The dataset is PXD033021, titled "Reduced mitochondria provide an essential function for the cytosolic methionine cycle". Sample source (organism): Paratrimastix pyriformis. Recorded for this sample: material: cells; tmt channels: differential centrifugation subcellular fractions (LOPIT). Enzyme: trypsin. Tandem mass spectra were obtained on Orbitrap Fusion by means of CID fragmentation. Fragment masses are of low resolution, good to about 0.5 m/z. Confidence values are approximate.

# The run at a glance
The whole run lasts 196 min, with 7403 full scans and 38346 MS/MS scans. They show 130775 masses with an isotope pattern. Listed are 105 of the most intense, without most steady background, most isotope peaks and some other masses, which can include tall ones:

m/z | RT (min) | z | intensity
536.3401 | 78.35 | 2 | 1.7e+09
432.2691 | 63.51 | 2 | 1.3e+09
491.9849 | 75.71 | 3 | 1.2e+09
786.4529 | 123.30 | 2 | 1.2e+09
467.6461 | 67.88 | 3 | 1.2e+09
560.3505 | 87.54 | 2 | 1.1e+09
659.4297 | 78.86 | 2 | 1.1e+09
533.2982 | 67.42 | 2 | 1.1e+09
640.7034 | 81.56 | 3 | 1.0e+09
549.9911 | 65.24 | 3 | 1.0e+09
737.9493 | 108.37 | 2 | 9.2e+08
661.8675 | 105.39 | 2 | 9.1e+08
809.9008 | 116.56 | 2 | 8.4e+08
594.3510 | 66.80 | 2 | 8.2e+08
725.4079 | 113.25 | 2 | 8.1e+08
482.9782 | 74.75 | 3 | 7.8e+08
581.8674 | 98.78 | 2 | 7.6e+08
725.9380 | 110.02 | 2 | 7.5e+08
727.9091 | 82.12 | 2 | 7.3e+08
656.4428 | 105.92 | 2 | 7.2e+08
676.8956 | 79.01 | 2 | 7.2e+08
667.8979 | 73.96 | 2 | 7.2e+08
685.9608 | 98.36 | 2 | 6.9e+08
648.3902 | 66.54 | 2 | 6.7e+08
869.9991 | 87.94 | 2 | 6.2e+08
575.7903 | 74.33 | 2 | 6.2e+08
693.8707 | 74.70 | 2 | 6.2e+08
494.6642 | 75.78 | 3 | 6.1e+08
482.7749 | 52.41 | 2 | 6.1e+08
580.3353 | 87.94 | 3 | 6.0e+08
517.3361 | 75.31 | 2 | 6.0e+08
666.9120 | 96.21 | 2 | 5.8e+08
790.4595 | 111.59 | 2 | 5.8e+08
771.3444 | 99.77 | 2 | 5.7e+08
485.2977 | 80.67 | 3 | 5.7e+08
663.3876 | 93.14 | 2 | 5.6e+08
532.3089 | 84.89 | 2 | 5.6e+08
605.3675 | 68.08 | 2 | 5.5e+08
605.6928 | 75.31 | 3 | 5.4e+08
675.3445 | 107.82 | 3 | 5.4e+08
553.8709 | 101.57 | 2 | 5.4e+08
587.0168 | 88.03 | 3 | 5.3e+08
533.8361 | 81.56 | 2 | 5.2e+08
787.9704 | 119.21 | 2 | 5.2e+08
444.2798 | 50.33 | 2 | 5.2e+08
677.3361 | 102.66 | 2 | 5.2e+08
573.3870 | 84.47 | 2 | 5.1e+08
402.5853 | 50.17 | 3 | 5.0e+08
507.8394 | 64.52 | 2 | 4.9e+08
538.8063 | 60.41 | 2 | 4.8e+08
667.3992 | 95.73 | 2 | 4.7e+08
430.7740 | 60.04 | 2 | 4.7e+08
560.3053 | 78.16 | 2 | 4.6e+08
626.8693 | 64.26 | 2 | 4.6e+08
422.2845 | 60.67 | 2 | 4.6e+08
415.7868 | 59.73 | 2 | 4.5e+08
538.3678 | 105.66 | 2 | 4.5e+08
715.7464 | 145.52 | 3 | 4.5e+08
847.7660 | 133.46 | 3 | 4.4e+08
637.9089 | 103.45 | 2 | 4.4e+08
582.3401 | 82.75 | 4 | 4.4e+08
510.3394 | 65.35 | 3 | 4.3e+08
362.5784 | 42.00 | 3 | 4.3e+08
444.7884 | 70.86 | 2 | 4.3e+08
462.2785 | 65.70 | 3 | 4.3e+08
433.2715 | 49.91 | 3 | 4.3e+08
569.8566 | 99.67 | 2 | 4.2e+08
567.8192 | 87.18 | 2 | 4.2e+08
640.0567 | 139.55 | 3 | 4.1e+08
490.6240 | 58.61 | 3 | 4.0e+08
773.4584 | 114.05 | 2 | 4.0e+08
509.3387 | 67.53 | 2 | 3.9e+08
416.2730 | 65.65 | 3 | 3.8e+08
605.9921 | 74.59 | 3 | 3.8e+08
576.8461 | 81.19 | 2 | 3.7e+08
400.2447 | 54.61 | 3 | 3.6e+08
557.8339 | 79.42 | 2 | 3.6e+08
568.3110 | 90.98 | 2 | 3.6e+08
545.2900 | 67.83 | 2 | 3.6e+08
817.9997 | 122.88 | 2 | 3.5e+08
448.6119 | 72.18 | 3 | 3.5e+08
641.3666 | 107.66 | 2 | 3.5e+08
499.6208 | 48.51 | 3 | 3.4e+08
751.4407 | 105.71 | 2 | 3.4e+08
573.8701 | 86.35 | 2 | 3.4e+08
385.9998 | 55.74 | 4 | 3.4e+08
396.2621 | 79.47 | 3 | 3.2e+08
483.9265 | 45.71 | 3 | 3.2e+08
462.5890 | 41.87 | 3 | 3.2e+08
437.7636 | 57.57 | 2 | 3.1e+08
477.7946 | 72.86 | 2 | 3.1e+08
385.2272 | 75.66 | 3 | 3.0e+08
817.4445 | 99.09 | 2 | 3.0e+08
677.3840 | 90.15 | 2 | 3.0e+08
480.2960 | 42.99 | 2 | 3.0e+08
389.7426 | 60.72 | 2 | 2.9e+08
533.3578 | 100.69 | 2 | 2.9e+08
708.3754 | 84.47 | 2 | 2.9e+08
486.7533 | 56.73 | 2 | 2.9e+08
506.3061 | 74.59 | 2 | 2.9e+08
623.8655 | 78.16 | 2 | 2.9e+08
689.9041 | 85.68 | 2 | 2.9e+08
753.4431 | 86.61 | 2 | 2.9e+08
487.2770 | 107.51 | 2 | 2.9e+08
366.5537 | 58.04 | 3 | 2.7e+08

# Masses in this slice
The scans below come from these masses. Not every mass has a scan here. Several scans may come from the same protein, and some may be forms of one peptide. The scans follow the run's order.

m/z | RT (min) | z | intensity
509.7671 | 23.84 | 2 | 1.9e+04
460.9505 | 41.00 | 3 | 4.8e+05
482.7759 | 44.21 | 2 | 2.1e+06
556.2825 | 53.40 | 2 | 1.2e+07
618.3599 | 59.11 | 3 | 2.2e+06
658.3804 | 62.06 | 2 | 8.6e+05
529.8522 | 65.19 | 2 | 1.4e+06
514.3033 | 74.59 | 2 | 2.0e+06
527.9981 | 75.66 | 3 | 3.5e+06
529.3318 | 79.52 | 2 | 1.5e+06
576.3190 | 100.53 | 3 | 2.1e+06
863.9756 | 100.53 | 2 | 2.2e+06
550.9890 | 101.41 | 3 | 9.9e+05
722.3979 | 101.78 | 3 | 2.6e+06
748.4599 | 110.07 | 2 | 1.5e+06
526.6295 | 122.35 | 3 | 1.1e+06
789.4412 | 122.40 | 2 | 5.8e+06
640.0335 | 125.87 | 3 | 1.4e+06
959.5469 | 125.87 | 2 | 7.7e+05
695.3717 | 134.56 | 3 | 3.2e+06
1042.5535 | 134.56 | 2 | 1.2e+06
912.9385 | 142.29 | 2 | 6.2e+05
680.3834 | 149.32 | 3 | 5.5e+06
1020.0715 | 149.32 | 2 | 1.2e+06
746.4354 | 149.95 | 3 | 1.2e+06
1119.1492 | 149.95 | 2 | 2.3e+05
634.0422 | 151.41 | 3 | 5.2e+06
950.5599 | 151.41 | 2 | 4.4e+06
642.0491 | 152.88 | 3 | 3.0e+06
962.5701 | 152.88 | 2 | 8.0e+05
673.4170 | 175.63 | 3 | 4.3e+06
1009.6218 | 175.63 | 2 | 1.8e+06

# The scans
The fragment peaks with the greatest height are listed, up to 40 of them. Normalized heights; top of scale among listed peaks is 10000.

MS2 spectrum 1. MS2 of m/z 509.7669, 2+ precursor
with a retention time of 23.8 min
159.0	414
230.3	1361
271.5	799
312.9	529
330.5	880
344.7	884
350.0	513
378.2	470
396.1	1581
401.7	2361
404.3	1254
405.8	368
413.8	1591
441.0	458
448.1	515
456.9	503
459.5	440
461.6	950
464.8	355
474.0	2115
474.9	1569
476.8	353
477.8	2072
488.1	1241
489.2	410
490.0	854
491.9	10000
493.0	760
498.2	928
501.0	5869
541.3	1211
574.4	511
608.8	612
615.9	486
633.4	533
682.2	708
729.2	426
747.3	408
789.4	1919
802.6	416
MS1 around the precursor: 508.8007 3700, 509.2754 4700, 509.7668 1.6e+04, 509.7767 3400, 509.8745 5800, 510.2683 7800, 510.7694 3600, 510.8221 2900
Best hit: no peptide assigned

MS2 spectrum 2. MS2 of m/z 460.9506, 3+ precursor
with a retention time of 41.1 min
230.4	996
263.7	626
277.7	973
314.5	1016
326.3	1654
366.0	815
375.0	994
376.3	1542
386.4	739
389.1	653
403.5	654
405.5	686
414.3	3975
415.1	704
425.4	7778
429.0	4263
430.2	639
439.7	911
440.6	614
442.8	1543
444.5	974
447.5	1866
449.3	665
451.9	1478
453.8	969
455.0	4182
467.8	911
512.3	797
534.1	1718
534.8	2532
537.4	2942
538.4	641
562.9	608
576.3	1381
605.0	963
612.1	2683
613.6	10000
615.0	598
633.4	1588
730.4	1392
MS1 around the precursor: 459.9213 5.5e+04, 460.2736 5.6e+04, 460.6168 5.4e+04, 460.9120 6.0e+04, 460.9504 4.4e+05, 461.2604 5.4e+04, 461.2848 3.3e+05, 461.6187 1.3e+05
Best hit: (tmt)-RPAPPGEAK(tmt)
Conf.: confident
Source protein: Uncharacterized protein (PAPYR_2411, A0ABQ8UX57)
What each peak is:
  277.7 b3++
  326.3 b4++
  366.0 y5++ or b5-H2O++
  375.0 b5++
  376.3 y1
  386.4 b1
  403.5 b6++
  414.3 y6++
  455.0 precursor-H2O+++
  467.8 b7++
  537.4 b3-NH3
  538.4 b3-NH3 isotope
  576.3 y3
  633.4 y4
  730.4 y5

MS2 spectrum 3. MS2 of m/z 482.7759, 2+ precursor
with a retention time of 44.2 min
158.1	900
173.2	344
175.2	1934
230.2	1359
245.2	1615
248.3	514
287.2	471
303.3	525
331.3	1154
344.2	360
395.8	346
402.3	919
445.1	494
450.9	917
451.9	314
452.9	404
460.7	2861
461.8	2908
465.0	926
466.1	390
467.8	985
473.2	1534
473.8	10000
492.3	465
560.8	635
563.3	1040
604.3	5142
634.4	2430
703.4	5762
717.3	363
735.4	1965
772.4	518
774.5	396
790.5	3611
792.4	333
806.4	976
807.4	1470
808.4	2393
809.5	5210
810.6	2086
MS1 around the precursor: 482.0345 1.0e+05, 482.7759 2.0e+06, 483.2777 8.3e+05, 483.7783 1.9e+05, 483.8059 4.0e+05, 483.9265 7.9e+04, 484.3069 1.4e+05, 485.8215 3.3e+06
Best hit: (tmt)-TAAMVSR
Conf.: confident
Source protein: Arsenite methyltransferase (PAPYR_6075, A0ABQ8UL97)
What each peak is:
  158.1 y1-NH3
  175.2 y1
  245.2 y2-NH3
  303.3 a1
  331.3 b1
  344.2 y3-NH3
  402.3 b2
  473.2 b3
  473.8 precursor-H2O++
  492.3 y4
  563.3 y5
  604.3 b4
  634.4 y6
  703.4 b5
  772.4 b6-H2O
  790.5 b6

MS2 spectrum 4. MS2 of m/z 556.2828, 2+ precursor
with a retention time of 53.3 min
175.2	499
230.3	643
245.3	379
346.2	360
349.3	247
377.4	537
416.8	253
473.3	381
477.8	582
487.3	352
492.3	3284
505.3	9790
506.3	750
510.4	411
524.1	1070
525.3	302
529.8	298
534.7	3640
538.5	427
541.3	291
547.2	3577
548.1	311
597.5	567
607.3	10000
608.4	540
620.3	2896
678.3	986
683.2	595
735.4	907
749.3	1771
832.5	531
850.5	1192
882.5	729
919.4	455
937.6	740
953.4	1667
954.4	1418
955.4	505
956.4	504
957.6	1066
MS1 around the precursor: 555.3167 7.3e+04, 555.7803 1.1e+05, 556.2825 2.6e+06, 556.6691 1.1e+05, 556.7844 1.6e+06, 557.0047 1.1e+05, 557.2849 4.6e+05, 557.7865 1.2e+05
Best hit: (tmt)-FDDAATSR
Conf.: confident
Source protein: AB-hydrolase YheT (PAPYR_4699, A0ABQ8UM90)
What each peak is:
  175.2 y1
  346.2 y3-NH3
  349.3 a1
  487.3 y5-H2O
  492.3 b2
  505.3 y5
  506.3 y5 isotope
  547.2 precursor-H2O++
  607.3 b3
  608.4 b3 isotope
  620.3 y6
  678.3 b4
  735.4 y7
  749.3 b5
  832.5 b6-H2O
  850.5 b6
  919.4 b7-H2O
  937.6 b7

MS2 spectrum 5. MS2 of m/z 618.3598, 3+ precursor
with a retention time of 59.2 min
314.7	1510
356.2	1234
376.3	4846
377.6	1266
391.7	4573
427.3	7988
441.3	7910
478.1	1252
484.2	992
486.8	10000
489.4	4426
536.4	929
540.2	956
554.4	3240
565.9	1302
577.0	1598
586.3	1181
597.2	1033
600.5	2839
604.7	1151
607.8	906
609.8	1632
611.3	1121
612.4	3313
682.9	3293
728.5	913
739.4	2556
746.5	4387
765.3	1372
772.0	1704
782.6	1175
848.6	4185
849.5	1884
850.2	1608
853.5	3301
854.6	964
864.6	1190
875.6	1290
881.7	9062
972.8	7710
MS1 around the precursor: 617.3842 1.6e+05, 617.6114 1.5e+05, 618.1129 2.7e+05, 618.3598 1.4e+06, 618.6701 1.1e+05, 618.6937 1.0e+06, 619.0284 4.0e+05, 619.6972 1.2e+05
Best hit: (tmt)-RQNPGVPEEQLK(tmt)
Conf.: confident
Source protein: Serine hydroxymethyltransferase (PAPYR_5925, A0ABQ8UKY6)
What each peak is:
  314.7 b3++
  376.3 y1
  391.7 b5++
  441.3 b6++
  486.8 y6++
  489.4 y2
  536.4 y7++
  554.4 b8++
  600.5 a3 or y3-NH3
  611.3 b3-NH3
  612.4 precursor-H2O+++
  682.9 b10++
  728.5 y4-H2O
  739.4 b11++
  746.5 y4
  782.6 b5
  864.6 b6-NH3
  875.6 y5
  881.7 b6

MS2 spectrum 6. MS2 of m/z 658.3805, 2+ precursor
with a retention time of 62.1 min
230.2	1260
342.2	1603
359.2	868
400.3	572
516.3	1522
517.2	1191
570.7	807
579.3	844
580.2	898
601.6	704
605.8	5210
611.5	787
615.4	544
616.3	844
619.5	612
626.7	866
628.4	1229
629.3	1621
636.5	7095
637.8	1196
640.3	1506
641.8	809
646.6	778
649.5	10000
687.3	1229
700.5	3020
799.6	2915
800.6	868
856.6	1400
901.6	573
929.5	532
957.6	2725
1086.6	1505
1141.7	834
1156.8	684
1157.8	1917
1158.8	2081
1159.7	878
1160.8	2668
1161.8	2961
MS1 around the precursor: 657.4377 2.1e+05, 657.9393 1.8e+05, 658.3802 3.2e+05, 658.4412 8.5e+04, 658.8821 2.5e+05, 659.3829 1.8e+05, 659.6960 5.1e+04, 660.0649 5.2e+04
Best hit: (tmt)-GGATIAVGTPSR
Conf.: confident
Source protein: Uncharacterized protein (PAPYR_2411, A0ABQ8UX57)
What each peak is:
  342.2 y3-NH3
  359.2 y3
  516.3 b4
  601.6 a5
  611.5 b5-H2O
  616.3 y6
  629.3 b5
  649.5 precursor-H2O++
  687.3 y7
  700.5 b6
  799.6 b7
  856.6 b8
  901.6 y9
  929.5 a9
  957.6 b9
  1141.7 b11

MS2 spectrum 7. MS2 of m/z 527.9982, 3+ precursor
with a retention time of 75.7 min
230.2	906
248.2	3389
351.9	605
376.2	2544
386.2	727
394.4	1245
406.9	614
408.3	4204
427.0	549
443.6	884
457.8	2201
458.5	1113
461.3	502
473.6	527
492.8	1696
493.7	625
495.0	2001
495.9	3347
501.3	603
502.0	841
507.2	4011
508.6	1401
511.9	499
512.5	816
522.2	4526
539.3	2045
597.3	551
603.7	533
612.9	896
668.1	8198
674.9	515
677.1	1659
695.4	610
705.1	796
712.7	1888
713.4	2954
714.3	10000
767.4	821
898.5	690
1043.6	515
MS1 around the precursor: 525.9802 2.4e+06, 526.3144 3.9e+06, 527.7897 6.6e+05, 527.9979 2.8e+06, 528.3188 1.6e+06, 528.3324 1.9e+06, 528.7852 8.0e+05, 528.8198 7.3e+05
Best hit: (tmt)-K(tmt)DLVEYK(tmt)
Conf.: confident
Source protein: DNA replication licensing factor MCM5 (PAPYR_8296, A0ABQ8UGL9)
What each peak is:
  351.9 b2++
  376.2 y1
  408.3 b3++
  457.8 b4++
  539.3 y2
  668.1 y3
  767.4 y4
  1043.6 b5

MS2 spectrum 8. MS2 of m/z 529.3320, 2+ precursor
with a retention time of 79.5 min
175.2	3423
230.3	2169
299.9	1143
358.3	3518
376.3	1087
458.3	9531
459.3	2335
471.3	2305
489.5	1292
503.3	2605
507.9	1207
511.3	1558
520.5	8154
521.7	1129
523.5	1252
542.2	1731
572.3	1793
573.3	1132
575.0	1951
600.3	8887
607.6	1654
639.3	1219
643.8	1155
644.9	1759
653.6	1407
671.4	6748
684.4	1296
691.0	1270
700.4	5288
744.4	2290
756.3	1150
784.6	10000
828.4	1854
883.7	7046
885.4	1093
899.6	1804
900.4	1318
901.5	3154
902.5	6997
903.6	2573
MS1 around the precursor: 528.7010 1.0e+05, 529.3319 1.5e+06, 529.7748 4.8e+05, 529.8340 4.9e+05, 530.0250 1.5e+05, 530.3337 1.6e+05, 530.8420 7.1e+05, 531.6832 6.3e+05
Best hit: (tmt)-QLEALVR
Conf.: confident
Source protein: DNA replication licensing factor MCM5 (PAPYR_8296, A0ABQ8UGL9)
What each peak is:
  175.2 y1
  358.3 b1
  458.3 y4
  459.3 y4 isotope
  471.3 b2
  520.5 precursor-H2O++
  572.3 a3
  600.3 b3
  671.4 b4
  700.4 y6
  784.6 b5
  883.7 b6

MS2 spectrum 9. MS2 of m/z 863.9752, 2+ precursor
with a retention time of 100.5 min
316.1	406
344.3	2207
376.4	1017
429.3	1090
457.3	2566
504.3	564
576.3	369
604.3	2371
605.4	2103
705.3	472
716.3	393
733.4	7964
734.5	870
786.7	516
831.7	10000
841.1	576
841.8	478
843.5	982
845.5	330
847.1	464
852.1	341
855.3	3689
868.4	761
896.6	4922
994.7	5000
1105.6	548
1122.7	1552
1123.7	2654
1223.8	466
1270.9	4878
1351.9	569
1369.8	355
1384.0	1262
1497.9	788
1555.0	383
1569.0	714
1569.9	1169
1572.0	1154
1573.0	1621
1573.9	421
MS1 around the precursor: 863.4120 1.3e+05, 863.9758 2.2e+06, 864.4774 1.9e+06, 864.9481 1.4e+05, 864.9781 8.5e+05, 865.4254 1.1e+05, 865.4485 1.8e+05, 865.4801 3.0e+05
Best hit: (tmt)-NIFEYPETQK(tmt)
Conf.: confident
Source protein: Uncharacterized protein (PAPYR_2411, A0ABQ8UX57)
What each peak is:
  316.1 a1
  344.3 b1
  376.4 y1
  429.3 a2
  457.3 b2
  504.3 y2
  576.3 a3
  604.3 b3
  705.3 a4
  733.4 b4
  831.7 y5
  855.3 precursor-H2O++
  896.6 b5
  994.7 y6
  1122.7 b7
  1123.7 y7
  1223.8 b8
  1270.9 y8
  1351.9 b9
  1384.0 y9

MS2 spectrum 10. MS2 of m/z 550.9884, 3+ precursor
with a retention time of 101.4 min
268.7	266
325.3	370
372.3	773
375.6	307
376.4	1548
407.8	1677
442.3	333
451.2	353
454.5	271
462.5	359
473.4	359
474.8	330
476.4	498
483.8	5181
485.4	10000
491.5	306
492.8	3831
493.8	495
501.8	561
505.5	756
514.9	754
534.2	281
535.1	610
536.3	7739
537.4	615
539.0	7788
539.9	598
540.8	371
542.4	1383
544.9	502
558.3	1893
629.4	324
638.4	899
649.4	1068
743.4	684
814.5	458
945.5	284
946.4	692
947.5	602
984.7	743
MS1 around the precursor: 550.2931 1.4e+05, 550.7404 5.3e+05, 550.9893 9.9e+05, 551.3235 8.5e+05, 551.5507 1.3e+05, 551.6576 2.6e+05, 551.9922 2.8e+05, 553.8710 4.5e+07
Best hit: (tmt)-VETIAASTLC(cam)K(tmt)
Conf.: confident
Source protein: Serine hydroxymethyltransferase (PAPYR_5925, A0ABQ8UKY6)
What each peak is:
  268.7 y2++
  325.3 y3++
  372.3 b5++
  376.4 y1
  407.8 b6++
  451.2 b7++
  492.8 b8-H2O++
  501.8 b8++
  536.3 y2
  537.4 y2 isotope
  542.4 b3-NH3
  558.3 b9++
  638.4 b10++
  649.4 y3
  743.4 b5
  814.5 b6

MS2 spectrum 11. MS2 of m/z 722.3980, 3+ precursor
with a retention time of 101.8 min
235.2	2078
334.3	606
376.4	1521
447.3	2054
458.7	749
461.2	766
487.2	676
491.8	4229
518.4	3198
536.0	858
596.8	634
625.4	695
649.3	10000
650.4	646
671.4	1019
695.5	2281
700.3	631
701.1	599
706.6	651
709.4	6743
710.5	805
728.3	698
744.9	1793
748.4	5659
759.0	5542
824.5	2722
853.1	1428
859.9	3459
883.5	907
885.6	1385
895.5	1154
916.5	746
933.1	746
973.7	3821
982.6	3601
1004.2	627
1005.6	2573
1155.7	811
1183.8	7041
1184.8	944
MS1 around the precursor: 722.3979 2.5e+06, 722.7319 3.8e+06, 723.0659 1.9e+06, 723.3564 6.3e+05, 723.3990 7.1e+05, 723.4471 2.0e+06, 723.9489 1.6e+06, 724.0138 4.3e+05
Best hit: (tmt)-AC(cam)PIGMGGPLPHVMAAK(tmt)
Conf.: confident
Source protein: Serine hydroxymethyltransferase (PAPYR_5925, A0ABQ8UKY6)
What each peak is:
  376.4 y1
  447.3 y2
  458.7 b7++
  461.2 b2
  487.2 b8++
  491.8 y7++
  518.4 y3
  536.0 b9++
  596.8 y9++
  625.4 y10++
  649.3 y4
  650.4 y4 isotope
  671.4 b4
  709.4 b12++
  728.3 b5
  748.4 y5
  759.0 b13++
  824.5 b14++
  853.1 y15++
  859.9 b15++
  885.6 y6
  895.5 b16++
  916.5 b7
  933.1 y16++
  973.7 b8
  982.6 y7
  1183.8 b10
  1184.8 b10 isotope

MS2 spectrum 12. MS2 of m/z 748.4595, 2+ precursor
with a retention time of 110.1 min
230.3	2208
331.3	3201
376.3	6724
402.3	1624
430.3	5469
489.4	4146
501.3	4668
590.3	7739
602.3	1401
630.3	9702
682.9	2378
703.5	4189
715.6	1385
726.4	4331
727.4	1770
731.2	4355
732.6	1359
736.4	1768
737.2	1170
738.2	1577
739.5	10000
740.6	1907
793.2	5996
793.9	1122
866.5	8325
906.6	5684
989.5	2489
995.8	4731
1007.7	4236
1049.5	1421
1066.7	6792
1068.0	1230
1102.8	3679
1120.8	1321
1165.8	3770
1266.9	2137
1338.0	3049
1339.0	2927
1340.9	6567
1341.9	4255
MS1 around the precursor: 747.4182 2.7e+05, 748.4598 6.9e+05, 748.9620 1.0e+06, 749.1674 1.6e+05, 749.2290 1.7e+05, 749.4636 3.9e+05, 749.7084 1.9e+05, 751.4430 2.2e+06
Best hit: (tmt)-TVAEYITLK(tmt)
Conf.: confident
Source protein: Trafficking protein particle complex subunit 11 (PAPYR_5933, A0ABQ8UGJ9)
What each peak is:
  331.3 b1
  376.3 y1
  402.3 a2
  430.3 b2
  489.4 y2
  501.3 b3
  590.3 y3
  630.3 b4
  703.5 y4
  739.5 precursor-H2O++
  866.5 y5
  906.6 b6
  989.5 b7-H2O
  995.8 y6
  1007.7 b7
  1049.5 y7-NH3
  1066.7 y7
  1120.8 b8
  1165.8 y8

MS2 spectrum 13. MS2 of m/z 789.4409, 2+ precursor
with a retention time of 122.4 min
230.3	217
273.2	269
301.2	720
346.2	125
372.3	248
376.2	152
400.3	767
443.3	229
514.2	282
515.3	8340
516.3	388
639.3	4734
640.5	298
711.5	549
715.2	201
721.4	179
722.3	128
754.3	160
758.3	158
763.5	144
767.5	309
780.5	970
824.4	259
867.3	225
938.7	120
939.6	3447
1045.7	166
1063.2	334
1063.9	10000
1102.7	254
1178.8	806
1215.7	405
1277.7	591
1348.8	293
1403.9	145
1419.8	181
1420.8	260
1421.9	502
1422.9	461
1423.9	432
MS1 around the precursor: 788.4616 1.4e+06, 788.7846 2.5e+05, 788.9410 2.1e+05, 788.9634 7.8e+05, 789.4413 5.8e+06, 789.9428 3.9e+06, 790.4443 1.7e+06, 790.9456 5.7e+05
Best hit: (tmt)-AVDPVIDYITSR
Conf.: confident
Source protein: Serine hydroxymethyltransferase (PAPYR_5925, A0ABQ8UKY6)
What each peak is:
  273.2 a1
  301.2 b1
  346.2 y3-NH3
  372.3 a2
  400.3 b2
  515.3 b3
  516.3 b3 isotope
  639.3 y5
  711.5 b5
  780.5 precursor-H2O++
  939.6 b7
  1045.7 y9-H2O
  1102.7 b8
  1178.8 y10
  1215.7 b9
  1277.7 y11
  1403.9 b11

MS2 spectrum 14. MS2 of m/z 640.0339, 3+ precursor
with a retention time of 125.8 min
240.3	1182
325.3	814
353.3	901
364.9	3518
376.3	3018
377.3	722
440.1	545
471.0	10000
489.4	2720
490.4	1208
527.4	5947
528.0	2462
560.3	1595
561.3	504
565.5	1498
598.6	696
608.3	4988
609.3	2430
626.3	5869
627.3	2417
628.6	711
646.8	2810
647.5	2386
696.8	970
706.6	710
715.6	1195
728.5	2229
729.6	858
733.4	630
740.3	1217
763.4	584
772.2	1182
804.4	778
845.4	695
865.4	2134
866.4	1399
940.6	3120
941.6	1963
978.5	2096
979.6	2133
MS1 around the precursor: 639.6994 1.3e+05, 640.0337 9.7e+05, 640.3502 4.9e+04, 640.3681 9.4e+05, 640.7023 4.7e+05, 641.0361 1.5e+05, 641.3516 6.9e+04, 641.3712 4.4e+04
Best hit: NDPISVPAALPDPAAIK(tmt)
Conf.: confident
Source protein: AB-hydrolase YheT (PAPYR_4699, A0ABQ8UM90)
What each peak is:
  364.9 y5++
  376.3 y1
  377.3 y1 isotope
  440.1 b4
  471.0 y7++
  489.4 y2
  490.4 y2 isotope
  527.4 y8++
  560.3 y3
  561.3 y3 isotope
  598.6 y10++
  608.3 b6-H2O
  609.3 b6-H2O isotope
  626.3 b6
  627.3 b6 isotope
  646.8 y11++
  696.8 y12++
  715.6 b15++
  728.5 y5
  729.6 y5 isotope
  740.3 y13++
  772.2 b16++
  845.4 y15++
  865.4 b9
  866.4 b9 isotope
  940.6 y7
  941.6 y7 isotope
  978.5 b10

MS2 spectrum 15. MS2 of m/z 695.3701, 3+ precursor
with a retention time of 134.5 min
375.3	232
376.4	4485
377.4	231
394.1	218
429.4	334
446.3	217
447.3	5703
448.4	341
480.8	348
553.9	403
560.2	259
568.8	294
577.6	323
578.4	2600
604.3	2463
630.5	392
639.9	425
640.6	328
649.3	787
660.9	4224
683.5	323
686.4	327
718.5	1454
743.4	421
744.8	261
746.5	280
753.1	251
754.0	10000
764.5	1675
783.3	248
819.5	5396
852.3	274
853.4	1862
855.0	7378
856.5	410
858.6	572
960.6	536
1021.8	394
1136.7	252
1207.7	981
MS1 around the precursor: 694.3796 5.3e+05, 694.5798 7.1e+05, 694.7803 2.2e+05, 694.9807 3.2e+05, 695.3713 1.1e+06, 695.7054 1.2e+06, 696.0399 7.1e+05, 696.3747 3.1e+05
Best hit: (tmt)-ETGLLDYDAIDAMAK(tmt)
Conf.: confident
Source protein: Serine hydroxymethyltransferase (PAPYR_5925, A0ABQ8UKY6)
What each peak is:
  376.4 y1
  377.4 y1 isotope
  429.4 y2-H2O
  447.3 y2
  448.4 y2 isotope
  568.8 b8++
  578.4 y3
  604.3 b9++
  630.5 b4
  649.3 y4
  660.9 b10++
  718.5 b11++
  743.4 b5
  746.5 y5-H2O
  754.0 b12++
  764.5 y5
  819.5 b13++
  855.0 b14++
  858.6 b6
  1021.8 b7
  1136.7 b8
  1207.7 b9

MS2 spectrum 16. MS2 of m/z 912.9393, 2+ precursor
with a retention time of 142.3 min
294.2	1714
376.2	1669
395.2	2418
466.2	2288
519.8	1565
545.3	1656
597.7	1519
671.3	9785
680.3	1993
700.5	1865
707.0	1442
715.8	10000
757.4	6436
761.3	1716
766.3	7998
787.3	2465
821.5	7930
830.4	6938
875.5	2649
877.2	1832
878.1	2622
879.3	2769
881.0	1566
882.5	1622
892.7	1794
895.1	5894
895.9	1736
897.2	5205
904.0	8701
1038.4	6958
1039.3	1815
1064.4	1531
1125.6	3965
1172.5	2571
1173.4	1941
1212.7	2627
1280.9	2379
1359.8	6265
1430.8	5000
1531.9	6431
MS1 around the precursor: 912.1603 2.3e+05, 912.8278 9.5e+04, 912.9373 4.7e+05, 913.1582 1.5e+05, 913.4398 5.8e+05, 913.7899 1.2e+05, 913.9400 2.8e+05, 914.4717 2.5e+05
Best hit: (tmt)-MIASENYSSFATQF
Conf.: confident
Source protein: Serine hydroxymethyltransferase (PAPYR_5925, A0ABQ8UKY6)
What each peak is:
  294.2 y2
  395.2 y3
  466.2 y4
  545.3 b3
  700.5 y6
  761.3 b5
  787.3 y7
  875.5 b6
  904.0 precursor-H2O++
  1038.4 b7
  1039.3 b7 isotope
  1064.4 y9
  1125.6 b8
  1212.7 b9
  1280.9 y11
  1359.8 b10
  1430.8 b11
  1531.9 b12

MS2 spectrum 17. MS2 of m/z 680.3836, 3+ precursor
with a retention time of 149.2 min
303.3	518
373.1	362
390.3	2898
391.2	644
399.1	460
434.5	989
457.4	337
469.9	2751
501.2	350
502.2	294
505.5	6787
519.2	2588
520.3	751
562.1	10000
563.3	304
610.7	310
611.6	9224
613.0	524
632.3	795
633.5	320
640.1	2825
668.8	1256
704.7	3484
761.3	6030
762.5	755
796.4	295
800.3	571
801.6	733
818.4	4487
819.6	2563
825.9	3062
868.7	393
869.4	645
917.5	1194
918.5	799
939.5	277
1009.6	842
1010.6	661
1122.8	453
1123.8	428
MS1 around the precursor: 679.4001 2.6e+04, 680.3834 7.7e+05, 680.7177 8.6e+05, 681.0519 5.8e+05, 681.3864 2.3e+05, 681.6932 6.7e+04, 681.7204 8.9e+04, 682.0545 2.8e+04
Best hit: (tmt)-VQPEIAAAIVGELESQR
Conf.: confident
Source protein: Serine hydroxymethyltransferase (PAPYR_5925, A0ABQ8UKY6)
What each peak is:
  303.3 y2
  373.1 y3-NH3
  390.3 y3
  391.2 y3 isotope
  434.5 b6++
  457.4 b2
  469.9 b7++
  501.2 y4-H2O
  505.5 b8++
  519.2 y4
  520.3 y4 isotope
  562.1 b9++
  611.6 b10++
  632.3 y5
  633.5 y5 isotope
  640.1 b11++
  704.7 b12++
  761.3 y6
  762.5 y6 isotope
  796.4 b5
  800.3 y7-H2O
  818.4 y7
  825.9 b14++
  917.5 y8
  918.5 y8 isotope
  1009.6 b8
  1010.6 b8 isotope
  1122.8 b9

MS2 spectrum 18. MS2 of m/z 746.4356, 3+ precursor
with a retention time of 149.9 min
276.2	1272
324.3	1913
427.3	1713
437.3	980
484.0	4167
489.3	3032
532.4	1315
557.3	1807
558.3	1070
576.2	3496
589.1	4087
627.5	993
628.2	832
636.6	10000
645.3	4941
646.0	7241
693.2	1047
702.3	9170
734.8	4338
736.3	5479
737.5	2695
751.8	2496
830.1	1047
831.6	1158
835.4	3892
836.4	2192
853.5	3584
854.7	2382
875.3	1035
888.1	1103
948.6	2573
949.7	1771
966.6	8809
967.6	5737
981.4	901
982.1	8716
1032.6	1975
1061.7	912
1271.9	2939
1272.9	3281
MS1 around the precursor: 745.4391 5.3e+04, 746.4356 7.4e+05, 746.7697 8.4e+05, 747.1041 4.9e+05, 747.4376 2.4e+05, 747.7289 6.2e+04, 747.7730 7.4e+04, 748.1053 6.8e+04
Best hit: (tmt)-VVEPAQIPILLVC(cam)SNVTR
Conf.: confident
Source protein: Uncharacterized protein (PAPYR_2411, A0ABQ8UX57)
What each peak is:
  276.2 y2
  427.3 b6++
  484.0 b7++
  489.3 y4
  532.4 b8++
  557.3 b3
  576.2 y5
  589.1 b9++
  627.5 y11-H2O++
  636.6 y11++ or b10-H2O++
  645.3 b10++
  693.2 y12++ or b11-H2O++
  702.3 b11++
  736.3 y6
  737.5 y6 isotope
  751.8 b12++
  831.6 b13++
  835.4 y7
  836.4 y7 isotope
  853.5 b6
  854.7 b6 isotope
  875.3 b14++
  948.6 y8 or b7-H2O
  966.6 b7
  967.6 b7 isotope
  1032.6 b17++
  1061.7 y9
  1271.9 b10-H2O or y11

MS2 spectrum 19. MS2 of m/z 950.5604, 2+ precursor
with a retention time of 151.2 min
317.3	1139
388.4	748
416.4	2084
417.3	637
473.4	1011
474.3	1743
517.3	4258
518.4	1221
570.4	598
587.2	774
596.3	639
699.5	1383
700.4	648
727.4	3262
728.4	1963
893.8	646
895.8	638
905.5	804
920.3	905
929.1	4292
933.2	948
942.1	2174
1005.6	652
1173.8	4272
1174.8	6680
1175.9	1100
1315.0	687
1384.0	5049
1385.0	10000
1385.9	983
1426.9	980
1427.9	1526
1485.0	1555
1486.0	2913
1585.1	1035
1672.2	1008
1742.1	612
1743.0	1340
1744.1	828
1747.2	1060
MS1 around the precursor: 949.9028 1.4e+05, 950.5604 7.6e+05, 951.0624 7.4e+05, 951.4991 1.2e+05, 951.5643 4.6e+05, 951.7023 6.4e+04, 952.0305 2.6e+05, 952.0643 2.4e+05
Best hit: (tmt)-SVTPIPALSAFLPTTR
Conf.: fairly confident
Source protein: AB-hydrolase YheT (PAPYR_4699, A0ABQ8UM90)
What each peak is:
  317.3 b1
  388.4 a2
  416.4 b2
  417.3 b2 isotope
  474.3 y4
  517.3 b3
  518.4 b3 isotope
  570.4 y5-NH3
  596.3 b4-H2O
  699.5 a5
  727.4 b5
  728.4 b5 isotope
  895.8 b7
  1005.6 y9
  1173.8 y11
  1384.0 y13
  1426.9 b12
  1485.0 y14

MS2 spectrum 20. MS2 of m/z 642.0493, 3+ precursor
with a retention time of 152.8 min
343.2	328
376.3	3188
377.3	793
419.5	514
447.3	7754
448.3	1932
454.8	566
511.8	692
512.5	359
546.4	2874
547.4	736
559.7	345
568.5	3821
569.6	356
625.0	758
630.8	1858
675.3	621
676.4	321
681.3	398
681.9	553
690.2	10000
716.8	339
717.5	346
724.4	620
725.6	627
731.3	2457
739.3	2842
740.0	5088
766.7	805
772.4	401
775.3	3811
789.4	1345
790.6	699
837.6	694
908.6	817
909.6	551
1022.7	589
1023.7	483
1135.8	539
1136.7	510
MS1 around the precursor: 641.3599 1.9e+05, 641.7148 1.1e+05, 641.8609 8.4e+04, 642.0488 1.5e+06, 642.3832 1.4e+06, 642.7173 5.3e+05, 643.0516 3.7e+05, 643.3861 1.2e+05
Best hit: (tmt)-FLAYLANLNEVAK(tmt)
Conf.: confident
Source protein: Serine hydroxymethyltransferase (PAPYR_5925, A0ABQ8UKY6)
What each peak is:
  376.3 y1
  377.3 b1
  447.3 y2
  448.3 y2 isotope
  454.8 b6++
  511.8 b7++
  546.4 y3
  547.4 y3 isotope
  568.5 b8++
  675.3 y4
  676.4 y4 isotope
  690.2 b10++
  724.4 b4
  739.3 b11++
  772.4 y5-NH3
  775.3 b12++
  789.4 y5
  790.6 y5 isotope
  837.6 b5
  908.6 b6
  909.6 b6 isotope
  1022.7 b7
  1023.7 b7 isotope
  1135.8 b8

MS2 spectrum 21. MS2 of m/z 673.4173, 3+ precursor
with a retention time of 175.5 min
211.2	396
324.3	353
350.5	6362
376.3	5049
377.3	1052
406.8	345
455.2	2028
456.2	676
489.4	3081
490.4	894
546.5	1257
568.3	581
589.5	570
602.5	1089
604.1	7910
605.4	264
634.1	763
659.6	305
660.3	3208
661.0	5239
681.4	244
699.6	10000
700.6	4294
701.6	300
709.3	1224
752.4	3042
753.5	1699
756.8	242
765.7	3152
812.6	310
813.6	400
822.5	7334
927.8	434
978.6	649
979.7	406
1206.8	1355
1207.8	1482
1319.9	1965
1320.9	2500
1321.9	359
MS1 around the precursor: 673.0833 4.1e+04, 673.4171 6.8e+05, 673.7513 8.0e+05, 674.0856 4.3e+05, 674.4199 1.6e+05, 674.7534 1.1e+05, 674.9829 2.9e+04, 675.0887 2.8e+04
Best hit: (tmt)-FVLYPELDLPLLK(tmt)
Conf.: confident
Source protein: Serine hydroxymethyltransferase (PAPYR_5925, A0ABQ8UKY6)
What each peak is:
  350.5 y4++
  376.3 y1
  406.8 y5++
  489.4 y2
  490.4 y2 isotope
  546.5 b7++
  589.5 b3
  602.5 y3
  604.1 b8++
  634.1 y9++
  660.3 b9++
  699.6 y4
  700.6 y4 isotope
  709.3 b10++
  752.4 b4
  753.5 b4 isotope
  765.7 b11++
  812.6 y5
  822.5 b12++
  927.8 y6
  978.6 b6
  979.7 b6 isotope
  1206.8 b8
  1319.9 b9

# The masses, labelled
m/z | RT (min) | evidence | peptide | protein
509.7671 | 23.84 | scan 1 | not assigned | -
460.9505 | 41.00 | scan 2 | (tmt)-RPAPPGEAK(tmt) | Uncharacterized protein (A0ABQ8UX57)
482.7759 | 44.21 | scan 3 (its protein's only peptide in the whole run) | (tmt)-TAAMVSR | Arsenite methyltransferase (A0ABQ8UL97) (rests on one peptide)
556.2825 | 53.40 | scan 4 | (tmt)-FDDAATSR | AB-hydrolase YheT (A0ABQ8UM90)
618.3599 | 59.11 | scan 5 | (tmt)-RQNPGVPEEQLK(tmt) | Serine hydroxymethyltransferase (A0ABQ8UKY6)
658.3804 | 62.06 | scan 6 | (tmt)-GGATIAVGTPSR | Uncharacterized protein (A0ABQ8UX57)
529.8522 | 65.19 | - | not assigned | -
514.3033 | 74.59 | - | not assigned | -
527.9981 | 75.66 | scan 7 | (tmt)-K(tmt)DLVEYK(tmt) | DNA replication licensing factor MCM5 (A0ABQ8UGL9)
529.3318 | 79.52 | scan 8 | (tmt)-QLEALVR | DNA replication licensing factor MCM5 (A0ABQ8UGL9)
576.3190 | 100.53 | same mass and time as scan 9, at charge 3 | (tmt)-NIFEYPETQK(tmt) | Uncharacterized protein (A0ABQ8UX57)
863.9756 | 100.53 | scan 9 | (tmt)-NIFEYPETQK(tmt) | Uncharacterized protein (A0ABQ8UX57)
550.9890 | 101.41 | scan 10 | (tmt)-VETIAASTLC(cam)K(tmt) | Serine hydroxymethyltransferase (A0ABQ8UKY6)
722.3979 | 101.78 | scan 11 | (tmt)-AC(cam)PIGMGGPLPHVMAAK(tmt) | Serine hydroxymethyltransferase (A0ABQ8UKY6)
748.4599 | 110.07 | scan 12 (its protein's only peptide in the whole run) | (tmt)-TVAEYITLK(tmt) | Trafficking protein particle complex subunit 11 (A0ABQ8UGJ9) (rests on one peptide)
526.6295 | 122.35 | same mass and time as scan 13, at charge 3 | (tmt)-AVDPVIDYITSR | Serine hydroxymethyltransferase (A0ABQ8UKY6)
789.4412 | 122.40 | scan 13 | (tmt)-AVDPVIDYITSR | Serine hydroxymethyltransferase (A0ABQ8UKY6)
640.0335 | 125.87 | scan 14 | NDPISVPAALPDPAAIK(tmt) | AB-hydrolase YheT (A0ABQ8UM90)
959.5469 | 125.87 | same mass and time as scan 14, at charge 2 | NDPISVPAALPDPAAIK(tmt) | AB-hydrolase YheT (A0ABQ8UM90)
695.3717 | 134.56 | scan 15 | (tmt)-ETGLLDYDAIDAMAK(tmt) | Serine hydroxymethyltransferase (A0ABQ8UKY6)
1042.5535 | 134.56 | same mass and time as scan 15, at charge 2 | (tmt)-ETGLLDYDAIDAMAK(tmt) | Serine hydroxymethyltransferase (A0ABQ8UKY6)
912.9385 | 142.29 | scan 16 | (tmt)-MIASENYSSFATQF | Serine hydroxymethyltransferase (A0ABQ8UKY6)
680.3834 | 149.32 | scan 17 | (tmt)-VQPEIAAAIVGELESQR | Serine hydroxymethyltransferase (A0ABQ8UKY6)
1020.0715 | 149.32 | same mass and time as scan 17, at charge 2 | (tmt)-VQPEIAAAIVGELESQR | Serine hydroxymethyltransferase (A0ABQ8UKY6)
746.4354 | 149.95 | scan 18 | (tmt)-VVEPAQIPILLVC(cam)SNVTR | Uncharacterized protein (A0ABQ8UX57)
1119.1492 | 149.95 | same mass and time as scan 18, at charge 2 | (tmt)-VVEPAQIPILLVC(cam)SNVTR | Uncharacterized protein (A0ABQ8UX57)
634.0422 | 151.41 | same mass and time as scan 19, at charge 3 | (tmt)-SVTPIPALSAFLPTTR | AB-hydrolase YheT (A0ABQ8UM90)
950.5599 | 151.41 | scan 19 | (tmt)-SVTPIPALSAFLPTTR | AB-hydrolase YheT (A0ABQ8UM90)
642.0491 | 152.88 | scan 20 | (tmt)-FLAYLANLNEVAK(tmt) | Serine hydroxymethyltransferase (A0ABQ8UKY6)
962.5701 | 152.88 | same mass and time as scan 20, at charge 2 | (tmt)-FLAYLANLNEVAK(tmt) | Serine hydroxymethyltransferase (A0ABQ8UKY6)
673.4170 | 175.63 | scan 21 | (tmt)-FVLYPELDLPLLK(tmt) | Serine hydroxymethyltransferase (A0ABQ8UKY6)
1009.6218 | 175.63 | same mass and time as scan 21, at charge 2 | (tmt)-FVLYPELDLPLLK(tmt) | Serine hydroxymethyltransferase (A0ABQ8UKY6)

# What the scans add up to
- Scans 2, 6, 9 and 18: 4 peptides of Uncharacterized protein (PAPYR_2411, A0ABQ8UX57). These scans cover residues 209-217, 255-272, 342-353 and 383-392 of its 417 residues.
- Scans 4, 14 and 19: 3 peptides of AB-hydrolase YheT (PAPYR_4699, A0ABQ8UM90). These scans cover residues 55-70, 296-303 and 337-353 of its 391 residues.
- Scans 5, 10, 11, 13, 15, 16, 17, 20 and 21: 9 peptides of Serine hydroxymethyltransferase (PAPYR_5925, A0ABQ8UKY6). These scans cover residues 12-23, 32-61, 66-79, 108-118, 159-170, 228-242, 334-350 and 516-528 of its 539 residues.
- Scans 7 and 8: 2 peptides of DNA replication licensing factor MCM5 (PAPYR_8296, A0ABQ8UGL9). These scans cover residues 391-397 and 497-503 of its 891 residues.